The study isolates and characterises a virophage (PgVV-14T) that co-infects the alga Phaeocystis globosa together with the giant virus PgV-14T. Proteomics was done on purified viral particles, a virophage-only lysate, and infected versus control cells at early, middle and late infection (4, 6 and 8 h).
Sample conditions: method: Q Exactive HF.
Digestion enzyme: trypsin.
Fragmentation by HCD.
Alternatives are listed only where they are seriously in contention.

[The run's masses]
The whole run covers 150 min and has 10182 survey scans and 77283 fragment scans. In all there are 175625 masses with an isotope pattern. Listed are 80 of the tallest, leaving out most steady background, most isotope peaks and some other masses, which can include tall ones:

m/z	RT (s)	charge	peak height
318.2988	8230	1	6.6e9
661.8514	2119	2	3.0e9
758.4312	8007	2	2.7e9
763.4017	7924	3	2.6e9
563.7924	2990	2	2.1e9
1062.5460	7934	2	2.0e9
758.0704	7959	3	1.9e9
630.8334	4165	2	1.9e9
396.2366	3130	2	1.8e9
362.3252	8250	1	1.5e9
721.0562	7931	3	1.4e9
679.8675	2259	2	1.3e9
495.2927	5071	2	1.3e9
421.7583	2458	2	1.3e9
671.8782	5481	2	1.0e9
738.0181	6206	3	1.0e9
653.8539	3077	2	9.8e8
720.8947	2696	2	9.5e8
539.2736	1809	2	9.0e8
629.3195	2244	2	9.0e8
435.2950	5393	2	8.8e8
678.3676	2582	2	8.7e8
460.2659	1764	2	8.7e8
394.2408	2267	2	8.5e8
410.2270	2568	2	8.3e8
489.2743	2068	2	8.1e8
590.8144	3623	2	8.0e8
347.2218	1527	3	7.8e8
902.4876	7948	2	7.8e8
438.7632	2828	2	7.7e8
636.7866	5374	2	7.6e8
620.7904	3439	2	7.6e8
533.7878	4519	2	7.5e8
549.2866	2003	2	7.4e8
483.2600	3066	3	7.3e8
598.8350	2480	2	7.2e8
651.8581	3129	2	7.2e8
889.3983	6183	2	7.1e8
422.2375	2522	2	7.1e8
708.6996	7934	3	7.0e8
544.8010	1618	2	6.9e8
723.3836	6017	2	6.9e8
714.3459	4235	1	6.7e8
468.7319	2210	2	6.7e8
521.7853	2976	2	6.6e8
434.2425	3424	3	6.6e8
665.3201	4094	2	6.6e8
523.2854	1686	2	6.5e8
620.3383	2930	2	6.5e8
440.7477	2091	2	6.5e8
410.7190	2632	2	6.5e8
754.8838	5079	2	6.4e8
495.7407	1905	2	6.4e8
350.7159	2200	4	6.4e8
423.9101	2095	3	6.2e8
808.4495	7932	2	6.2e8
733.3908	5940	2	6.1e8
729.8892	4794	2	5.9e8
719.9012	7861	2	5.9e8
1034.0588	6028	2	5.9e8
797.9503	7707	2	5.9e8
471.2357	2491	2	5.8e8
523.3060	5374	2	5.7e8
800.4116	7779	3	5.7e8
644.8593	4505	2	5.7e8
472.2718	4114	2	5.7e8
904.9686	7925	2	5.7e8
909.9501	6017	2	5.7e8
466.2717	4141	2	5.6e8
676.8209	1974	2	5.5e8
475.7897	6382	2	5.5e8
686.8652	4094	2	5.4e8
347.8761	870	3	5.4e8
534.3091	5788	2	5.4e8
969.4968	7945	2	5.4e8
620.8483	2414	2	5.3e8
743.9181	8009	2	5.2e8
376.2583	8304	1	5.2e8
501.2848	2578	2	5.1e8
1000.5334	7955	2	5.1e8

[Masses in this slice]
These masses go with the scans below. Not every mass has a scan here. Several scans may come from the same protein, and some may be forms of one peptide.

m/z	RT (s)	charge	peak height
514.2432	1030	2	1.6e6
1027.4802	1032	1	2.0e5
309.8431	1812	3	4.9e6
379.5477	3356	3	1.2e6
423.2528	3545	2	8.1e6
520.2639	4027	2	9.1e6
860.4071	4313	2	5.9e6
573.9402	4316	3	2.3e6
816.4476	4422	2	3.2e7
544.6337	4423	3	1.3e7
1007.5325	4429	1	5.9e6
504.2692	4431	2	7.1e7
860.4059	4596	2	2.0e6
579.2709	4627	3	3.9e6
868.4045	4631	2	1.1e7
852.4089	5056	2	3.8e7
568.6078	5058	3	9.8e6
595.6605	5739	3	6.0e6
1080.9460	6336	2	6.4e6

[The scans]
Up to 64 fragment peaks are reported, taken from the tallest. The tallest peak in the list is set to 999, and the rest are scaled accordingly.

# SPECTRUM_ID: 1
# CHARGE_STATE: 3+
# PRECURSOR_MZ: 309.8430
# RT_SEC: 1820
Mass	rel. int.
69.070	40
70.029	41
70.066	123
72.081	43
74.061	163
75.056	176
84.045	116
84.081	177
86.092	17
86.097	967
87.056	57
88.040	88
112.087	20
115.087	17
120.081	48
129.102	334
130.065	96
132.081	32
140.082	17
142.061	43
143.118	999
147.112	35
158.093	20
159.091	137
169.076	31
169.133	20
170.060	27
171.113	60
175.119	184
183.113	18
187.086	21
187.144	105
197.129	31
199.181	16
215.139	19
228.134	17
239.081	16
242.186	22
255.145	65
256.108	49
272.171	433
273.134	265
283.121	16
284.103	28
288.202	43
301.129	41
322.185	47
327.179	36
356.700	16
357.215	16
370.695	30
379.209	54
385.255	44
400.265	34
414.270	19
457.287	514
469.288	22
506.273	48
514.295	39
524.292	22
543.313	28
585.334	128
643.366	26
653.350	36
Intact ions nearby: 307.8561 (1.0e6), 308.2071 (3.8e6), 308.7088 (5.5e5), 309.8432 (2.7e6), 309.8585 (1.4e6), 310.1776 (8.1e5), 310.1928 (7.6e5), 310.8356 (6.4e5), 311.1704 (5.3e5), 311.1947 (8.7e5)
Candidates:
1. GINWGKPR (confidence 0.99)
From: Ribosomal protein L15 (PANT1444_LOCUS1709, A0A7S0HAE4, Phaeocystis antarctica)
Annotation:
m/z 70.066: immonium P
m/z 84.081: immonium K-NH3
m/z 86.097: immonium L/I
m/z 87.056: immonium N
m/z 112.087: immonium R-NH3
m/z 143.118: a2
m/z 158.093: y1-NH3
m/z 159.091: immonium W
m/z 171.113: b2
m/z 175.119: y1
m/z 228.134: int. IN
m/z 255.145: y2-NH3
m/z 272.171: y2
m/z 273.134: int. NW-CO
m/z 301.129: int. NW
m/z 322.185: y5++
m/z 370.695: y6-NH3++
m/z 379.209: y6++
m/z 400.265: y3
m/z 457.287: y4
m/z 643.366: y5

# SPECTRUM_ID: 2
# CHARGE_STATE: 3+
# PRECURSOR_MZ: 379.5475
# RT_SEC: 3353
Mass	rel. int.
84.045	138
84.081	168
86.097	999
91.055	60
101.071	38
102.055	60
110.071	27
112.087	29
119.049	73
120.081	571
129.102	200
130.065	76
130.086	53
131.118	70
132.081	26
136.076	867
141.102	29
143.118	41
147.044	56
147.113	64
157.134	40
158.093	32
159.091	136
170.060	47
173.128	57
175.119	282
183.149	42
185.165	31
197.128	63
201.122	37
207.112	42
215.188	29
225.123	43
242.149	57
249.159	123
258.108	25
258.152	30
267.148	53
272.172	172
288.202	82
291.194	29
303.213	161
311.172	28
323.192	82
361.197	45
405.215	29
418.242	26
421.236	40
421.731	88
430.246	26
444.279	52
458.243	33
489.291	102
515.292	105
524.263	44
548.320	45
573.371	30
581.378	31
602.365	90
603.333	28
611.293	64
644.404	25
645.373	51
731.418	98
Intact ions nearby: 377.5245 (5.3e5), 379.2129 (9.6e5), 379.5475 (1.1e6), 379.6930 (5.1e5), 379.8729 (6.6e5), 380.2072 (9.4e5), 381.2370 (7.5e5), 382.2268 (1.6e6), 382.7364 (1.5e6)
Candidates:
1. YLQEIWRK via the M+1 peak (confidence 0.70)
From: Ribosomal protein L15 (PANT1444_LOCUS1709, A0A7S0HAE4, Phaeocystis antarctica), if the peptide is right
Annotation:
m/z 84.045: immonium E-H2O
m/z 84.081: immonium K-NH3
m/z 86.097: immonium L/I
m/z 101.071: immonium Q
m/z 102.055: immonium E
m/z 112.087: immonium R-NH3
m/z 129.102: y1-H2O
m/z 130.086: y1-NH3
m/z 136.076: immonium Y
m/z 147.113: y1
m/z 159.091: immonium W
m/z 242.149: int. LQ
m/z 249.159: a2
m/z 258.108: int. QE
m/z 303.213: y2
m/z 405.215: b3
m/z 421.236: y6-H2O++
m/z 421.731: y6-NH3++
m/z 430.246: y6++
m/z 489.291: y3
m/z 731.418: y5

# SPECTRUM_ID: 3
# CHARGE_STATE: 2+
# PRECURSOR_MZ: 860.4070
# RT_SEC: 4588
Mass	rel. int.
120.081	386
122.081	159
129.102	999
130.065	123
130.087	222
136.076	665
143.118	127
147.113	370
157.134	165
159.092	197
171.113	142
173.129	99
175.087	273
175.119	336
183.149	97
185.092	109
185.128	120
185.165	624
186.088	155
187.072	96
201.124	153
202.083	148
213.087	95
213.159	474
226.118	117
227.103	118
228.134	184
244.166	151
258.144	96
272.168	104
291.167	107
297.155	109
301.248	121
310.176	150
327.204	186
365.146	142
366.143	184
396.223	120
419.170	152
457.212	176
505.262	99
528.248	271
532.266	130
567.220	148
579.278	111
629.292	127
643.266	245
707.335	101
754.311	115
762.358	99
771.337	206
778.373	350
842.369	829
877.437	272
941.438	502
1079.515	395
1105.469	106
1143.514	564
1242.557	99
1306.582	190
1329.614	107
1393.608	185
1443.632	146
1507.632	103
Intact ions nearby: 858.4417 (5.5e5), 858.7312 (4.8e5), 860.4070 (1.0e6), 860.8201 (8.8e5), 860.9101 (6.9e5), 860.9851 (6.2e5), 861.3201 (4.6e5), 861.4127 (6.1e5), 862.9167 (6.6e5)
Candidates:
1. VLNSYW(ox)VAQDAM(ox)YK (confidence 0.90)
From: Ribosomal protein L15 (PANT1444_LOCUS1709, A0A7S0HAE4, Phaeocystis antarctica)
Annotation:
m/z 129.102: y1-H2O
m/z 130.087: y1-NH3
m/z 136.076: immonium Y
m/z 143.118: int. VA-CO
m/z 147.113: y1
m/z 159.092: immonium W
m/z 171.113: int. VA
m/z 185.165: a2
m/z 187.072: int. DA
m/z 202.083: int. NS
m/z 213.159: b2
m/z 228.134: int. LN
m/z 310.176: y2
m/z 327.204: b3
m/z 365.146: int. NSY
m/z 366.143: int. YW(ox)
m/z 396.223: b4-H2O
m/z 457.212: y3
m/z 528.248: y4
m/z 567.220: int. NSYW(ox)
m/z 579.278: y5-CH4SO
m/z 707.335: y6-CH4SO
m/z 754.311: y6-NH3
m/z 771.337: y6
m/z 778.373: y7-CH4SO
m/z 842.369: y7
m/z 877.437: y8-CH4SO
m/z 941.438: y8
m/z 1079.515: y9-CH4SO
m/z 1143.514: y9
m/z 1306.582: y10
m/z 1329.614: y11-CH4SO
m/z 1393.608: y11

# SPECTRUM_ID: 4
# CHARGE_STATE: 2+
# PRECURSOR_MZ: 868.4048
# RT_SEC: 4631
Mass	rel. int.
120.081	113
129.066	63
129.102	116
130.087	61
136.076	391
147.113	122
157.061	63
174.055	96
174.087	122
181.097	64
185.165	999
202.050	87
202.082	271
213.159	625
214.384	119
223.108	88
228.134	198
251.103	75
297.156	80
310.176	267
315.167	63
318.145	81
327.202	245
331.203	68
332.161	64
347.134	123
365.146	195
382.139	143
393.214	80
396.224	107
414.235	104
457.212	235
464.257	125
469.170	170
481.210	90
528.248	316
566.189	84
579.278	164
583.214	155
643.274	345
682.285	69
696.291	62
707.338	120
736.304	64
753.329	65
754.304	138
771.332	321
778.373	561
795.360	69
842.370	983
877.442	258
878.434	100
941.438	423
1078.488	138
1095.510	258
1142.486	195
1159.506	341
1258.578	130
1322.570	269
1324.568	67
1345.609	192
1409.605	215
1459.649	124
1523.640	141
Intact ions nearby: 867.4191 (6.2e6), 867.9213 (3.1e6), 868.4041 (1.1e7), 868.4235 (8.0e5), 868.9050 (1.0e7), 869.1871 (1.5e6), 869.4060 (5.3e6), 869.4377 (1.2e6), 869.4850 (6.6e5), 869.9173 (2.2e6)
Against scan 3, the neutral mass is about 16.00 Da heavier. Shared peaks include scan 3's b3, y1, y2, y3, y4, y6, y7 and y8. Shifted by that mass: scan 3's y9 to 1159.506, y10 to 1322.570, y11 to 1409.605.
Candidates:
1. VLNSYW(diox)VAQDAM(ox)YK (confidence 0.90)
From: Ribosomal protein L15 (PANT1444_LOCUS1709, A0A7S0HAE4, Phaeocystis antarctica)
Annotation:
m/z 129.102: y1-H2O
m/z 130.087: y1-NH3
m/z 136.076: immonium Y
m/z 147.113: y1
m/z 174.087: int. NS-CO
m/z 185.165: a2
m/z 202.082: int. NS
m/z 213.159: b2
m/z 223.108: int. SY-CO
m/z 228.134: int. LN
m/z 251.103: int. SY
m/z 297.156: int. LNS-H2O
m/z 310.176: y2
m/z 315.167: int. LNS
m/z 318.145: int. W(diox)V
m/z 327.202: b3
m/z 347.134: int. NSY-H2O
m/z 365.146: int. NSY
m/z 382.139: int. YW(diox)
m/z 393.214: y3-CH4SO
m/z 396.224: b4-H2O
m/z 414.235: b4
m/z 457.212: y3
m/z 469.170: int. SYW(diox)
m/z 481.210: int. YW(diox)V
m/z 528.248: y4
m/z 579.278: y5-CH4SO
m/z 583.214: int. NSYW(diox)
m/z 643.274: y5
m/z 707.338: y6-CH4SO
m/z 753.329: y6-H2O
m/z 754.304: y6-NH3
m/z 771.332: y6
m/z 778.373: y7-CH4SO
m/z 795.360: b6
m/z 842.370: y7
m/z 877.442: y8-CH4SO
m/z 941.438: y8
m/z 1095.510: y9-CH4SO
m/z 1142.486: y9-NH3
m/z 1159.506: y9
m/z 1258.578: y10-CH4SO
m/z 1322.570: y10
m/z 1345.609: y11-CH4SO
m/z 1409.605: y11
m/z 1459.649: y12-CH4SO
m/z 1523.640: y12

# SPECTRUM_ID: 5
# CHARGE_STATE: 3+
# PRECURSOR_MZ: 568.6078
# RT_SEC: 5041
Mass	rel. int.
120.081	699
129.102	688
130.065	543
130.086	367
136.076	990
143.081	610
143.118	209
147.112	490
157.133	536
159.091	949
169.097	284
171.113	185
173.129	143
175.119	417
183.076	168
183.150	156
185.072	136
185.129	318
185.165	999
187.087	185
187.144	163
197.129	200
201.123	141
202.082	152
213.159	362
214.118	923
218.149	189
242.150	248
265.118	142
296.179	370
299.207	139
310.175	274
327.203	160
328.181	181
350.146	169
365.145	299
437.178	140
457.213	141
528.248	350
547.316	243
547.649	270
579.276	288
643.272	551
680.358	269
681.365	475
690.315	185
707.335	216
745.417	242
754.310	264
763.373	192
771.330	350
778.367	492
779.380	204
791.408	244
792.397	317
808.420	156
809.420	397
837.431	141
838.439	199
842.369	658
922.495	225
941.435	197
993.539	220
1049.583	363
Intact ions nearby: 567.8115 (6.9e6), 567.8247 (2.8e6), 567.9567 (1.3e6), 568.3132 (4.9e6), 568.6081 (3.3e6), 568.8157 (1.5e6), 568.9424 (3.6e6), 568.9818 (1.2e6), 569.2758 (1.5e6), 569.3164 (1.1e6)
Compared with scan 3, the neutral mass is about 16.00 Da lighter. Recurring here: scan 3's b3, y1, y2, y3, y4, y6, y7 and y8.
Candidates:
1. VLNSYWVAQDAM(ox)YK (confidence 0.99)
From: Ribosomal protein L15 (PANT1444_LOCUS1709, A0A7S0HAE4, Phaeocystis antarctica)
Annotation:
m/z 129.102: y1-H2O
m/z 130.086: y1-NH3
m/z 136.076: immonium Y
m/z 147.112: y1
m/z 159.091: immonium W
m/z 185.165: a2
m/z 213.159: b2
m/z 299.207: a3
m/z 310.175: y2
m/z 327.203: b3
m/z 365.145: int. NSY
m/z 437.178: int. SYW
m/z 457.213: y3
m/z 528.248: y4
m/z 579.276: y5-CH4SO
m/z 643.272: y5
m/z 707.335: y6-CH4SO
m/z 754.310: y6-NH3
m/z 763.373: b6
m/z 771.330: y6
m/z 778.367: y7-CH4SO
m/z 842.369: y7
m/z 941.435: y8

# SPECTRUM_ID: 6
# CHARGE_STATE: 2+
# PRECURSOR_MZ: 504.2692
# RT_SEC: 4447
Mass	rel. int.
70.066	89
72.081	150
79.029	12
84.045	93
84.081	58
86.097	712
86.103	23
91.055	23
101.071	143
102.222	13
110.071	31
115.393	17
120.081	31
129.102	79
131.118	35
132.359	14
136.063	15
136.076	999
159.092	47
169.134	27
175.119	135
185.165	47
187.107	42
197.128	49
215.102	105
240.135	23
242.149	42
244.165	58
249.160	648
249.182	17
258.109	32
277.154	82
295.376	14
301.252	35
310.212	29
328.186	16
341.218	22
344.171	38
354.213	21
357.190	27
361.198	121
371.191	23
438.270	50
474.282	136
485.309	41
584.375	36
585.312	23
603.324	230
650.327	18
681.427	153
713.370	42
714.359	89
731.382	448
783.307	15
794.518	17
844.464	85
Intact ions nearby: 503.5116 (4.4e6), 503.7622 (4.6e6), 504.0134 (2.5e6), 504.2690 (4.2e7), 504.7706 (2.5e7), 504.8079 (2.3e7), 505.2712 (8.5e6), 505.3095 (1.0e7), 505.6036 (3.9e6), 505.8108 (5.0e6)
Candidates:
1. YLQEIWR (confidence 0.99)
From: Ribosomal protein L15 (PANT1444_LOCUS1709, A0A7S0HAE4, Phaeocystis antarctica)
Annotation:
m/z 84.045: immonium E-H2O
m/z 86.097: immonium L/I
m/z 101.071: immonium Q
m/z 136.076: immonium Y
m/z 159.092: immonium W
m/z 175.119: y1
m/z 242.149: int. LQ
m/z 249.160: a2
m/z 258.109: int. QE
m/z 277.154: b2
m/z 344.171: y2-NH3
m/z 357.190: y5-H2O++
m/z 361.198: y2
m/z 371.191: int. LQE
m/z 474.282: y3
m/z 585.312: y4-H2O
m/z 603.324: y4
m/z 713.370: y5-H2O
m/z 714.359: y5-NH3
m/z 731.382: y5
m/z 844.464: y6
Likely interfering peptide: VDLPVLQPK (2+, m/z 504.81): b2 215.102, y2 244.165, b3 328.186, y4 485.309, y5 584.375, y6 681.427

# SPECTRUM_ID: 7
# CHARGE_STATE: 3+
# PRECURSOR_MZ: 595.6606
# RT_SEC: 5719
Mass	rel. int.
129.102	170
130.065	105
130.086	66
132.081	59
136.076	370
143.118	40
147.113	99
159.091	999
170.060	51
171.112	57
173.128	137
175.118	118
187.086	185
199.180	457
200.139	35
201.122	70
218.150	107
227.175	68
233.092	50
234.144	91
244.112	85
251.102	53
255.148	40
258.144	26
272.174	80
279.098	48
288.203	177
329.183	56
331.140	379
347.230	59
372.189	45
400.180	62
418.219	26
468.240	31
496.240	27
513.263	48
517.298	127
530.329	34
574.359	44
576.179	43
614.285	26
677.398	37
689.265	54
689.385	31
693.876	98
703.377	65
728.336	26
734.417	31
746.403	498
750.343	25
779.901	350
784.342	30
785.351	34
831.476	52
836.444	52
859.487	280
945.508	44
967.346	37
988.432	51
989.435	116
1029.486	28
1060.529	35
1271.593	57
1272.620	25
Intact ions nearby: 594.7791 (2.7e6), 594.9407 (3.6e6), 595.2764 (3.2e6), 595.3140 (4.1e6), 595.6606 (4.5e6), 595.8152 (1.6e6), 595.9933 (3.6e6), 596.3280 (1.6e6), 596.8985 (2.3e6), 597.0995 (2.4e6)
Candidates:
1. LIGDAVRDNPGFIELR (confidence 0.99)
From: Prohibitin (PANT1444_LOCUS11121, A0A7S0EQP5, Phaeocystis antarctica)
Annotation:
m/z 175.118: y1
m/z 199.180: a2
m/z 227.175: b2
m/z 288.203: y2
m/z 530.329: y4
m/z 677.398: y5
m/z 693.876: y12++
m/z 734.417: y6
m/z 779.901: y14++
m/z 831.476: y7
m/z 836.444: y15++
m/z 945.508: y8

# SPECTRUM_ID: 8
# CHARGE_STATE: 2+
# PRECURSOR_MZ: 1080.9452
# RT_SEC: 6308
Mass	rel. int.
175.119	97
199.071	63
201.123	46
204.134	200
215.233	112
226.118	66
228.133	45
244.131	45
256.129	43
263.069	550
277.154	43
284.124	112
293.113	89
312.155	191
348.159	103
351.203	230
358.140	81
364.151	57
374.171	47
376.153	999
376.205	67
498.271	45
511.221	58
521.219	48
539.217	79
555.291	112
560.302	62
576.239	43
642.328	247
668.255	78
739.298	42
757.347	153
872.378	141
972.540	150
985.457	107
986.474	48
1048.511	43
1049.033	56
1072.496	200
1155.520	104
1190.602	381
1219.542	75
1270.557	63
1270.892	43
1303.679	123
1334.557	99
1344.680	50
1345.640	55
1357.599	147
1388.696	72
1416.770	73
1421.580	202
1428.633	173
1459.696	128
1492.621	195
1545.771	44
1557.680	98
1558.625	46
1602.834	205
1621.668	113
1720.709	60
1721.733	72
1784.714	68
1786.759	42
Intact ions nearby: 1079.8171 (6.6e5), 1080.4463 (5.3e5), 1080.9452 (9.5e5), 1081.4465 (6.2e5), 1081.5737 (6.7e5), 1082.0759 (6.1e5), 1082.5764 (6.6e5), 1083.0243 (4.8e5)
Candidates: no peptide assigned

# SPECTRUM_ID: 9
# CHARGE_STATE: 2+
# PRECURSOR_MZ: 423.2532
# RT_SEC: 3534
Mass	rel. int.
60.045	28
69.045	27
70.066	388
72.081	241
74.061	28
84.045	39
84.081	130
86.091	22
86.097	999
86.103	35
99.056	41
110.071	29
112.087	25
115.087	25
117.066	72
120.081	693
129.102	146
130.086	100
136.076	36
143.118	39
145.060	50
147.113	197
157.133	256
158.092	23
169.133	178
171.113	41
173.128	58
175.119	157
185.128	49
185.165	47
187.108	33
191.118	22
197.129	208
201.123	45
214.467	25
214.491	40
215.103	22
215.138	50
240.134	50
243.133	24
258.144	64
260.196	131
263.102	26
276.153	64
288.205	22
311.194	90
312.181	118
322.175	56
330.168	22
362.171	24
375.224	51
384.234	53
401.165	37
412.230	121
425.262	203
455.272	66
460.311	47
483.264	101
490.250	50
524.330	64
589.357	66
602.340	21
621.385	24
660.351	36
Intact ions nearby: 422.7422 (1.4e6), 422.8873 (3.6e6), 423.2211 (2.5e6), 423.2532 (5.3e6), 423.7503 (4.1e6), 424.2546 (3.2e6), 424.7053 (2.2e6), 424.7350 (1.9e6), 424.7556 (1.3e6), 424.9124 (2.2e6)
Candidates:
1. (pyro)-QLPVIHR (confidence 0.99)
From: Ribosomal protein L15 (PANT1444_LOCUS1709, A0A7S0HAE4, Phaeocystis antarctica)
Annotation:
m/z 70.066: immonium P
m/z 72.081: immonium V
m/z 84.045: a1
m/z 86.097: immonium L/I
m/z 110.071: immonium H
m/z 112.087: immonium R-NH3
m/z 158.092: y1-NH3
m/z 175.119: y1
m/z 197.129: a2
m/z 311.194: y5++
m/z 312.181: y2
m/z 322.175: b3
m/z 425.262: y3
m/z 524.330: y4
m/z 621.385: y5

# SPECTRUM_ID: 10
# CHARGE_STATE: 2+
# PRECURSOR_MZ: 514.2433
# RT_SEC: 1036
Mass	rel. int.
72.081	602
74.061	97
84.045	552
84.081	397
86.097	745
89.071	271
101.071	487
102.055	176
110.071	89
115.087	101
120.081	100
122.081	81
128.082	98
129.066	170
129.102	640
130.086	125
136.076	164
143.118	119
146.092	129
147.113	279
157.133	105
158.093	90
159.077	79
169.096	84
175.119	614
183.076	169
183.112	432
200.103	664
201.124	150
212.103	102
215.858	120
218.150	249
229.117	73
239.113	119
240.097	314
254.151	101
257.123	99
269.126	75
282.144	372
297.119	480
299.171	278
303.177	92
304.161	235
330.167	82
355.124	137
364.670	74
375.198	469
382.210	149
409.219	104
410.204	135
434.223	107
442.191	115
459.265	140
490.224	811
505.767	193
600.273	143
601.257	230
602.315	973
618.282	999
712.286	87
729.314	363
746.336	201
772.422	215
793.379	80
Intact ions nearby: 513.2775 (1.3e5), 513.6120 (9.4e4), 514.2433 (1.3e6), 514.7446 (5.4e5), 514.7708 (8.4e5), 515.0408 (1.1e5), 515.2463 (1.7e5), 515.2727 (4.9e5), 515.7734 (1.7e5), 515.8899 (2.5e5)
Candidates:
1. (pyro)-QVAQQDAER (confidence 0.99)
From: Prohibitin (PANT1444_LOCUS11121, A0A7S0EQP5, Phaeocystis antarctica)
Annotation:
m/z 72.081: immonium V
m/z 84.045: a1
m/z 101.071: immonium Q
m/z 102.055: immonium E
m/z 158.093: y1-NH3
m/z 175.119: y1
m/z 183.112: a2
m/z 254.151: a3
m/z 282.144: b3
m/z 299.171: int. VAQ
m/z 304.161: y2
m/z 364.670: y6-H2O++
m/z 375.198: y3
m/z 382.210: a4
m/z 410.204: b4
m/z 490.224: y4
m/z 600.273: y5-H2O
m/z 601.257: y5-NH3
m/z 618.282: y5
m/z 729.314: y6-NH3
m/z 746.336: y6

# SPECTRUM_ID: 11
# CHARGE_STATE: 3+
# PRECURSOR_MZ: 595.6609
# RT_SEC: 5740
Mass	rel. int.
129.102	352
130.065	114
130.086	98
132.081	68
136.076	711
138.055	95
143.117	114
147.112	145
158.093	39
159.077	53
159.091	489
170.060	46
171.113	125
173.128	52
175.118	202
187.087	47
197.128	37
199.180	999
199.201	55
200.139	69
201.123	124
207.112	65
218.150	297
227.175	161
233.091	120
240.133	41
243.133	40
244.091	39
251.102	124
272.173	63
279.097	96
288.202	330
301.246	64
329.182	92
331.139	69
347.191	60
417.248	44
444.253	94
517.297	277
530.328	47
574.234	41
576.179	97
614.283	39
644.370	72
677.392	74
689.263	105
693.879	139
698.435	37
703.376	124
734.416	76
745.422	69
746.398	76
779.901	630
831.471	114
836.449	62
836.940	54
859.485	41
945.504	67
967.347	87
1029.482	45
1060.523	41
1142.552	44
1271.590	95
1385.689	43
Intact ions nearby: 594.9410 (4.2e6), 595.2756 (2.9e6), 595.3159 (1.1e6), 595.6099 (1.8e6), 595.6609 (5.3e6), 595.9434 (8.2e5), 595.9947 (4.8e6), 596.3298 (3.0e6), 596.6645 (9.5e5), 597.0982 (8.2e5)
Same precursor as scan 7 and at about the same time. Shared peaks include scan 7's y4, y5, y6, y7, y8, y12++, y14++ and y15++.
Candidates:
1. LIGDAVRDNPGFIELR (confidence 0.99)
From: Prohibitin (PANT1444_LOCUS11121, A0A7S0EQP5, Phaeocystis antarctica)
Annotation:
m/z 158.093: y1-NH3
m/z 175.118: y1
m/z 199.180: a2
m/z 227.175: b2
m/z 244.091: int. GDA
m/z 288.202: y2
m/z 417.248: y3
m/z 530.328: y4
m/z 677.392: y5
m/z 693.879: y12++
m/z 734.416: y6
m/z 779.901: y14++
m/z 831.471: y7
m/z 836.449: y15++
m/z 945.504: y8
m/z 1060.523: y9

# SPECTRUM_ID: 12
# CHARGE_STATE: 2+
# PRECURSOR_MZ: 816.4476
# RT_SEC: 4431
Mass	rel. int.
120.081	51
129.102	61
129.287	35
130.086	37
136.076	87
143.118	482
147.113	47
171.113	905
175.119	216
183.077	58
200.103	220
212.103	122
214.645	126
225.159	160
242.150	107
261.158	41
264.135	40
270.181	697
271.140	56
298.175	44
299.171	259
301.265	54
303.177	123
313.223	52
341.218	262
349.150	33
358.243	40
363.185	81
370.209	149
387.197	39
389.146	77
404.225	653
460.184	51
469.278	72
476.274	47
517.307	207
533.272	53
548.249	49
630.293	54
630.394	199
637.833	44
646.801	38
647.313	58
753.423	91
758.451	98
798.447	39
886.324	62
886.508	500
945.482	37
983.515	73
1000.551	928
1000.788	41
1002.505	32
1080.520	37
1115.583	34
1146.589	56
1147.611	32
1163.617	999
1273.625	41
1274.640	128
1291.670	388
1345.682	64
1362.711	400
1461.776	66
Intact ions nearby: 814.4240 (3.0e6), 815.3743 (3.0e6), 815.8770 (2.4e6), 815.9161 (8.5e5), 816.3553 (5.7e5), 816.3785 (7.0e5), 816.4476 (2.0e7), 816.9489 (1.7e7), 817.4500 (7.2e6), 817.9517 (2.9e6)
Candidates:
1. AVVAQYNAGQLITQR (confidence 0.99)
From: Prohibitin (PANT1444_LOCUS11121, A0A7S0EQP5, Phaeocystis antarctica)
Annotation:
m/z 136.076: immonium Y
m/z 143.118: a2
m/z 171.113: b2
m/z 175.119: y1
m/z 200.103: int. AQ
m/z 242.150: int. QL
m/z 270.181: b3
m/z 299.171: int. VAQ
m/z 303.177: y2
m/z 313.223: a4
m/z 341.218: b4
m/z 349.150: int. YNA
m/z 370.209: int. AGQL
m/z 387.197: y3-NH3
m/z 404.225: y3
m/z 469.278: b5
m/z 517.307: y4
m/z 630.394: y5
m/z 637.833: y11-NH3++
m/z 758.451: y6
m/z 798.447: y7-NH3
m/z 886.508: y8
m/z 1000.551: y9
m/z 1002.505: b10
m/z 1115.583: b11
m/z 1146.589: y10-NH3
m/z 1163.617: y10
m/z 1274.640: y11-NH3
m/z 1291.670: y11
m/z 1345.682: y12-NH3
m/z 1362.711: y12
m/z 1461.776: y13

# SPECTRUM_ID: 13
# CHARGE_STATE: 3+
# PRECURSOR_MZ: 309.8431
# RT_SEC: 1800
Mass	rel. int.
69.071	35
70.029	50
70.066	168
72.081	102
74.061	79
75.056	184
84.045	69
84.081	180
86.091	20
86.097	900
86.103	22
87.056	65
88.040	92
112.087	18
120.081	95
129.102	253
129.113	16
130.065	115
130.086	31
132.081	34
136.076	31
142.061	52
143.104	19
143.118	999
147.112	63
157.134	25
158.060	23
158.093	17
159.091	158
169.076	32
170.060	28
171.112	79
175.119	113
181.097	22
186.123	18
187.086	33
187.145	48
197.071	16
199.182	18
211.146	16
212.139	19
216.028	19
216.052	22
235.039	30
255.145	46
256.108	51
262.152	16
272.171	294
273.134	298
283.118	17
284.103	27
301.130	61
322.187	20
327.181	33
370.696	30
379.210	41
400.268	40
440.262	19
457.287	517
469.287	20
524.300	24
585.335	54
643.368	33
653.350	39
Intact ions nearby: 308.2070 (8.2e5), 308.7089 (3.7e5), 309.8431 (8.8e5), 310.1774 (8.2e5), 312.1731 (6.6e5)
Same precursor as scan 1 and at about the same time. Shared peaks include scan 1's b2, y1, y2, y3, y4, y5, y5++ and y6++.
Candidates:
1. GINWGKPR (confidence 0.99)
From: Ribosomal protein L15 (PANT1444_LOCUS1709, A0A7S0HAE4, Phaeocystis antarctica)
Annotation:
m/z 70.066: immonium P
m/z 84.081: immonium K-NH3
m/z 86.097: immonium L/I
m/z 87.056: immonium N
m/z 112.087: immonium R-NH3
m/z 129.113: immonium R
m/z 143.118: a2
m/z 158.093: y1-NH3
m/z 159.091: immonium W
m/z 171.112: b2
m/z 175.119: y1
m/z 186.123: int. GK
m/z 255.145: y2-NH3
m/z 272.171: y2
m/z 273.134: int. NW-CO
m/z 301.130: int. NW
m/z 322.187: y5++
m/z 370.696: y6-NH3++
m/z 379.210: y6++
m/z 400.268: y3
m/z 440.262: y4-NH3
m/z 457.287: y4
m/z 643.368: y5

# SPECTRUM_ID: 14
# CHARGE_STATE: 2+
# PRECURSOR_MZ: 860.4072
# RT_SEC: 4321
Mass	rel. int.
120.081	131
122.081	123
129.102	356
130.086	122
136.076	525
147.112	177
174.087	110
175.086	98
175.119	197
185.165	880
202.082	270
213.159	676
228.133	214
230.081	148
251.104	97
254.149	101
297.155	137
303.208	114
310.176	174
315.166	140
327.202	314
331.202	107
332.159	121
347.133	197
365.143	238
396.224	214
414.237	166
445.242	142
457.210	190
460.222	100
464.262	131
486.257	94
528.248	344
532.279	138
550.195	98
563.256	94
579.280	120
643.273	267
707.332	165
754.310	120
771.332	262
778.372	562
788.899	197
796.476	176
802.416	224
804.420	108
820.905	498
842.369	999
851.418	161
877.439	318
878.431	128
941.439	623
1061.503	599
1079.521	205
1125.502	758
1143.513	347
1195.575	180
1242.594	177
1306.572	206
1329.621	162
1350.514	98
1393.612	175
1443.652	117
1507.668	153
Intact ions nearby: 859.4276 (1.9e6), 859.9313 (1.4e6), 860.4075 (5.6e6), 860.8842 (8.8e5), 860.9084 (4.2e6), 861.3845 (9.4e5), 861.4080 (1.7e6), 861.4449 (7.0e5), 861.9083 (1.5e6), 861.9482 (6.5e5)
The same precursor as scan 3, but 4 min earlier. Recurring here: that scan's y3, y4, y6, y7, y8, y9, y10 and y11.
Candidates:
1. VLNSYW(ox)VAQDAM(ox)YK (confidence 0.90)
From: Ribosomal protein L15 (PANT1444_LOCUS1709, A0A7S0HAE4, Phaeocystis antarctica)
Annotation:
m/z 129.102: y1-H2O
m/z 130.086: y1-NH3
m/z 136.076: immonium Y
m/z 147.112: y1
m/z 174.087: int. NS-CO
m/z 185.165: a2
m/z 202.082: int. NS
m/z 213.159: b2
m/z 228.133: int. LN
m/z 251.104: int. SY
m/z 297.155: int. LNS-H2O
m/z 310.176: y2
m/z 315.166: int. LNS
m/z 327.202: b3
m/z 347.133: int. NSY-H2O
m/z 365.143: int. NSY
m/z 396.224: b4-H2O
m/z 414.237: b4
m/z 457.210: y3
m/z 528.248: y4
m/z 563.256: y9-H2O++
m/z 579.280: y5-CH4SO
m/z 643.273: y5
m/z 707.332: y6-CH4SO
m/z 754.310: y6-NH3
m/z 771.332: y6
m/z 778.372: y7-CH4SO
m/z 842.369: y7
m/z 877.439: y8-CH4SO
m/z 878.431: b7
m/z 941.439: y8
m/z 1079.521: y9-CH4SO
m/z 1125.502: y9-H2O
m/z 1143.513: y9
m/z 1306.572: y10
m/z 1393.612: y11
m/z 1443.652: y12-CH4SO

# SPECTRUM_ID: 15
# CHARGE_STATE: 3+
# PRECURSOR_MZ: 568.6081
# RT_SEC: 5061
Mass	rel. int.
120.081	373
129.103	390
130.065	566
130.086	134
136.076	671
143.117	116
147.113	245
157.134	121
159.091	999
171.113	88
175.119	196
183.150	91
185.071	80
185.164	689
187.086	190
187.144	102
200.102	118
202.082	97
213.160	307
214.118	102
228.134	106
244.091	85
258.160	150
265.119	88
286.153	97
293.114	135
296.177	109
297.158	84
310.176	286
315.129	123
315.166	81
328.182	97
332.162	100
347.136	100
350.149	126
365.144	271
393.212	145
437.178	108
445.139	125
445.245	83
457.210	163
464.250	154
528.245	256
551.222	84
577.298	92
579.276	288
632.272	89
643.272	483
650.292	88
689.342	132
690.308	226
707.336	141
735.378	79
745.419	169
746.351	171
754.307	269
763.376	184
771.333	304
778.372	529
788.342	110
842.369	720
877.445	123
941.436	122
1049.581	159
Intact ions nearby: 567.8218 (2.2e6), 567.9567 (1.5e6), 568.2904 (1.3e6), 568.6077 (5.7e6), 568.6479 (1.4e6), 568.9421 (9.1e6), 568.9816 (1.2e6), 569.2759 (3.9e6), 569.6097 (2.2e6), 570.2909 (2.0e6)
The same precursor as scan 5 and at about the same time. The peaks in common include scan 5's y1, y2, y3, y4, y5, y6, y7 and y8.
Candidates:
1. VLNSYWVAQDAM(ox)YK (confidence 0.99)
From: Ribosomal protein L15 (PANT1444_LOCUS1709, A0A7S0HAE4, Phaeocystis antarctica)
Annotation:
m/z 129.103: y1-H2O
m/z 130.086: y1-NH3
m/z 136.076: immonium Y
m/z 143.117: int. VA-CO
m/z 147.113: y1
m/z 159.091: immonium W
m/z 171.113: int. VA
m/z 185.164: a2
m/z 200.102: int. AQ
m/z 202.082: int. NS
m/z 213.160: b2
m/z 228.134: int. LN
m/z 244.091: int. QD
m/z 258.160: int. WV-CO
m/z 286.153: int. WV
m/z 297.158: int. LNS-H2O
m/z 310.176: y2
m/z 315.129: int. AQD
m/z 315.166: int. LNS
m/z 347.136: int. NSY-H2O
m/z 350.149: int. YW
m/z 365.144: int. NSY
m/z 393.212: y3-CH4SO
m/z 437.178: int. SYW
m/z 457.210: y3
m/z 464.250: y4-CH4SO
m/z 528.245: y4
m/z 551.222: int. NSYW
m/z 577.298: b5
m/z 579.276: y5-CH4SO
m/z 643.272: y5
m/z 707.336: y6-CH4SO
m/z 735.378: a6
m/z 746.351: b6-NH3
m/z 754.307: y6-NH3
m/z 763.376: b6
m/z 771.333: y6
m/z 778.372: y7-CH4SO
m/z 842.369: y7
m/z 877.445: y8-CH4SO
m/z 941.436: y8

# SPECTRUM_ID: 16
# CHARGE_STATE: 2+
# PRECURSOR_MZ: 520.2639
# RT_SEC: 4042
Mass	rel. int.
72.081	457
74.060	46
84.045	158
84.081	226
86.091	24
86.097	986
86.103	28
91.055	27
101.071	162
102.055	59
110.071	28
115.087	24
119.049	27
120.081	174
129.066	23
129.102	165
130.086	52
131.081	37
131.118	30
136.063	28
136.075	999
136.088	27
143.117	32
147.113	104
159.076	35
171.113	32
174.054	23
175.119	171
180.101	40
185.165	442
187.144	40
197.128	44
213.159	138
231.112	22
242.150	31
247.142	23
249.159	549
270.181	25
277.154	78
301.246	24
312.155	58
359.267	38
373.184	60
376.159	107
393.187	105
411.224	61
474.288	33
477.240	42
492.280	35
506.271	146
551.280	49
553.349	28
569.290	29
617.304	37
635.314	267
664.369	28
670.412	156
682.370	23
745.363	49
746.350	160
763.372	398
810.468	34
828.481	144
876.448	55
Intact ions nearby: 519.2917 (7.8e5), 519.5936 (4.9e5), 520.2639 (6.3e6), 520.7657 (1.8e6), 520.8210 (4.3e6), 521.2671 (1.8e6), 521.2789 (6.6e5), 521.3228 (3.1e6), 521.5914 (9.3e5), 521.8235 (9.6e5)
Compared with scan 6, this peptide measures about 31.99 Da heavier. The peaks in common include that scan's b2 and y1. Shifted by that mass: scan 6's y2 to 393.187, y3 to 506.271, y4 to 635.314, y5 to 763.372, y6 to 876.448.
Candidates:
1. YLQEIW(diox)R (confidence 0.90)
From: Ribosomal protein L15 (PANT1444_LOCUS1709, A0A7S0HAE4, Phaeocystis antarctica)
Annotation:
m/z 84.045: immonium E-H2O
m/z 86.097: immonium L/I
m/z 101.071: immonium Q
m/z 102.055: immonium E
m/z 136.075: immonium Y
m/z 175.119: y1
m/z 242.150: int. LQ
m/z 249.159: a2
m/z 277.154: b2
m/z 373.184: y5-H2O++
m/z 376.159: y2-NH3
m/z 393.187: y2
m/z 506.271: y3
m/z 617.304: y4-H2O
m/z 635.314: y4
m/z 745.363: y5-H2O
m/z 746.350: y5-NH3
m/z 763.372: y5
m/z 876.448: y6

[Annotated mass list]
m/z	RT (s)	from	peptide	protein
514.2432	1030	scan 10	(pyro)-QVAQQDAER	Prohibitin (A0A7S0EQP5)
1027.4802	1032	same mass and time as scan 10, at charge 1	(pyro)-QVAQQDAER	Prohibitin (A0A7S0EQP5)
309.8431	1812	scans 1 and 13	GINWGKPR	Ribosomal protein L15 (A0A7S0HAE4)
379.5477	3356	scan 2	YLQEIWRK via the M+1 peak (uncertain)	Ribosomal protein L15 (A0A7S0HAE4), if the peptide is right
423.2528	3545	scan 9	(pyro)-QLPVIHR	Ribosomal protein L15 (A0A7S0HAE4)
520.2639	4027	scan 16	YLQEIW(diox)R	Ribosomal protein L15 (A0A7S0HAE4)
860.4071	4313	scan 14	VLNSYW(ox)VAQDAM(ox)YK	Ribosomal protein L15 (A0A7S0HAE4)
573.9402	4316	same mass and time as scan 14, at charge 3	VLNSYW(ox)VAQDAM(ox)YK	Ribosomal protein L15 (A0A7S0HAE4)
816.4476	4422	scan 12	AVVAQYNAGQLITQR	Prohibitin (A0A7S0EQP5)
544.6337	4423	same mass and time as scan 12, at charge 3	AVVAQYNAGQLITQR	Prohibitin (A0A7S0EQP5)
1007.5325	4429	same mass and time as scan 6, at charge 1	YLQEIWR	Ribosomal protein L15 (A0A7S0HAE4)
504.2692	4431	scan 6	YLQEIWR	Ribosomal protein L15 (A0A7S0HAE4)
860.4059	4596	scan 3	VLNSYW(ox)VAQDAM(ox)YK	Ribosomal protein L15 (A0A7S0HAE4)
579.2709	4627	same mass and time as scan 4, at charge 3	VLNSYW(diox)VAQDAM(ox)YK	Ribosomal protein L15 (A0A7S0HAE4)
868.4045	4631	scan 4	VLNSYW(diox)VAQDAM(ox)YK	Ribosomal protein L15 (A0A7S0HAE4)
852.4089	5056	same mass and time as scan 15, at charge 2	VLNSYWVAQDAM(ox)YK	Ribosomal protein L15 (A0A7S0HAE4)
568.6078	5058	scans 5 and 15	VLNSYWVAQDAM(ox)YK	Ribosomal protein L15 (A0A7S0HAE4)
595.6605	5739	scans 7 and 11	LIGDAVRDNPGFIELR	Prohibitin (A0A7S0EQP5)
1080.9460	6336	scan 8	unknown	-

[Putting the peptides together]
- Scans 1, 3, 4, 5, 6, 9, 13, 14, 15 and 16: 4 peptides of Ribosomal protein L15 (PANT1444_LOCUS1709, A0A7S0HAE4, Phaeocystis antarctica). These scans cover residues 6-12, 32-38, 78-85 and 115-128 of its 204 residues. Scan 2 may belong here too.
- Scans 7, 10, 11 and 12: 3 peptides of Prohibitin (PANT1444_LOCUS11121, A0A7S0EQP5, Phaeocystis antarctica). These scans cover residues 125-139, 183-191 and 219-234 of its 310 residues.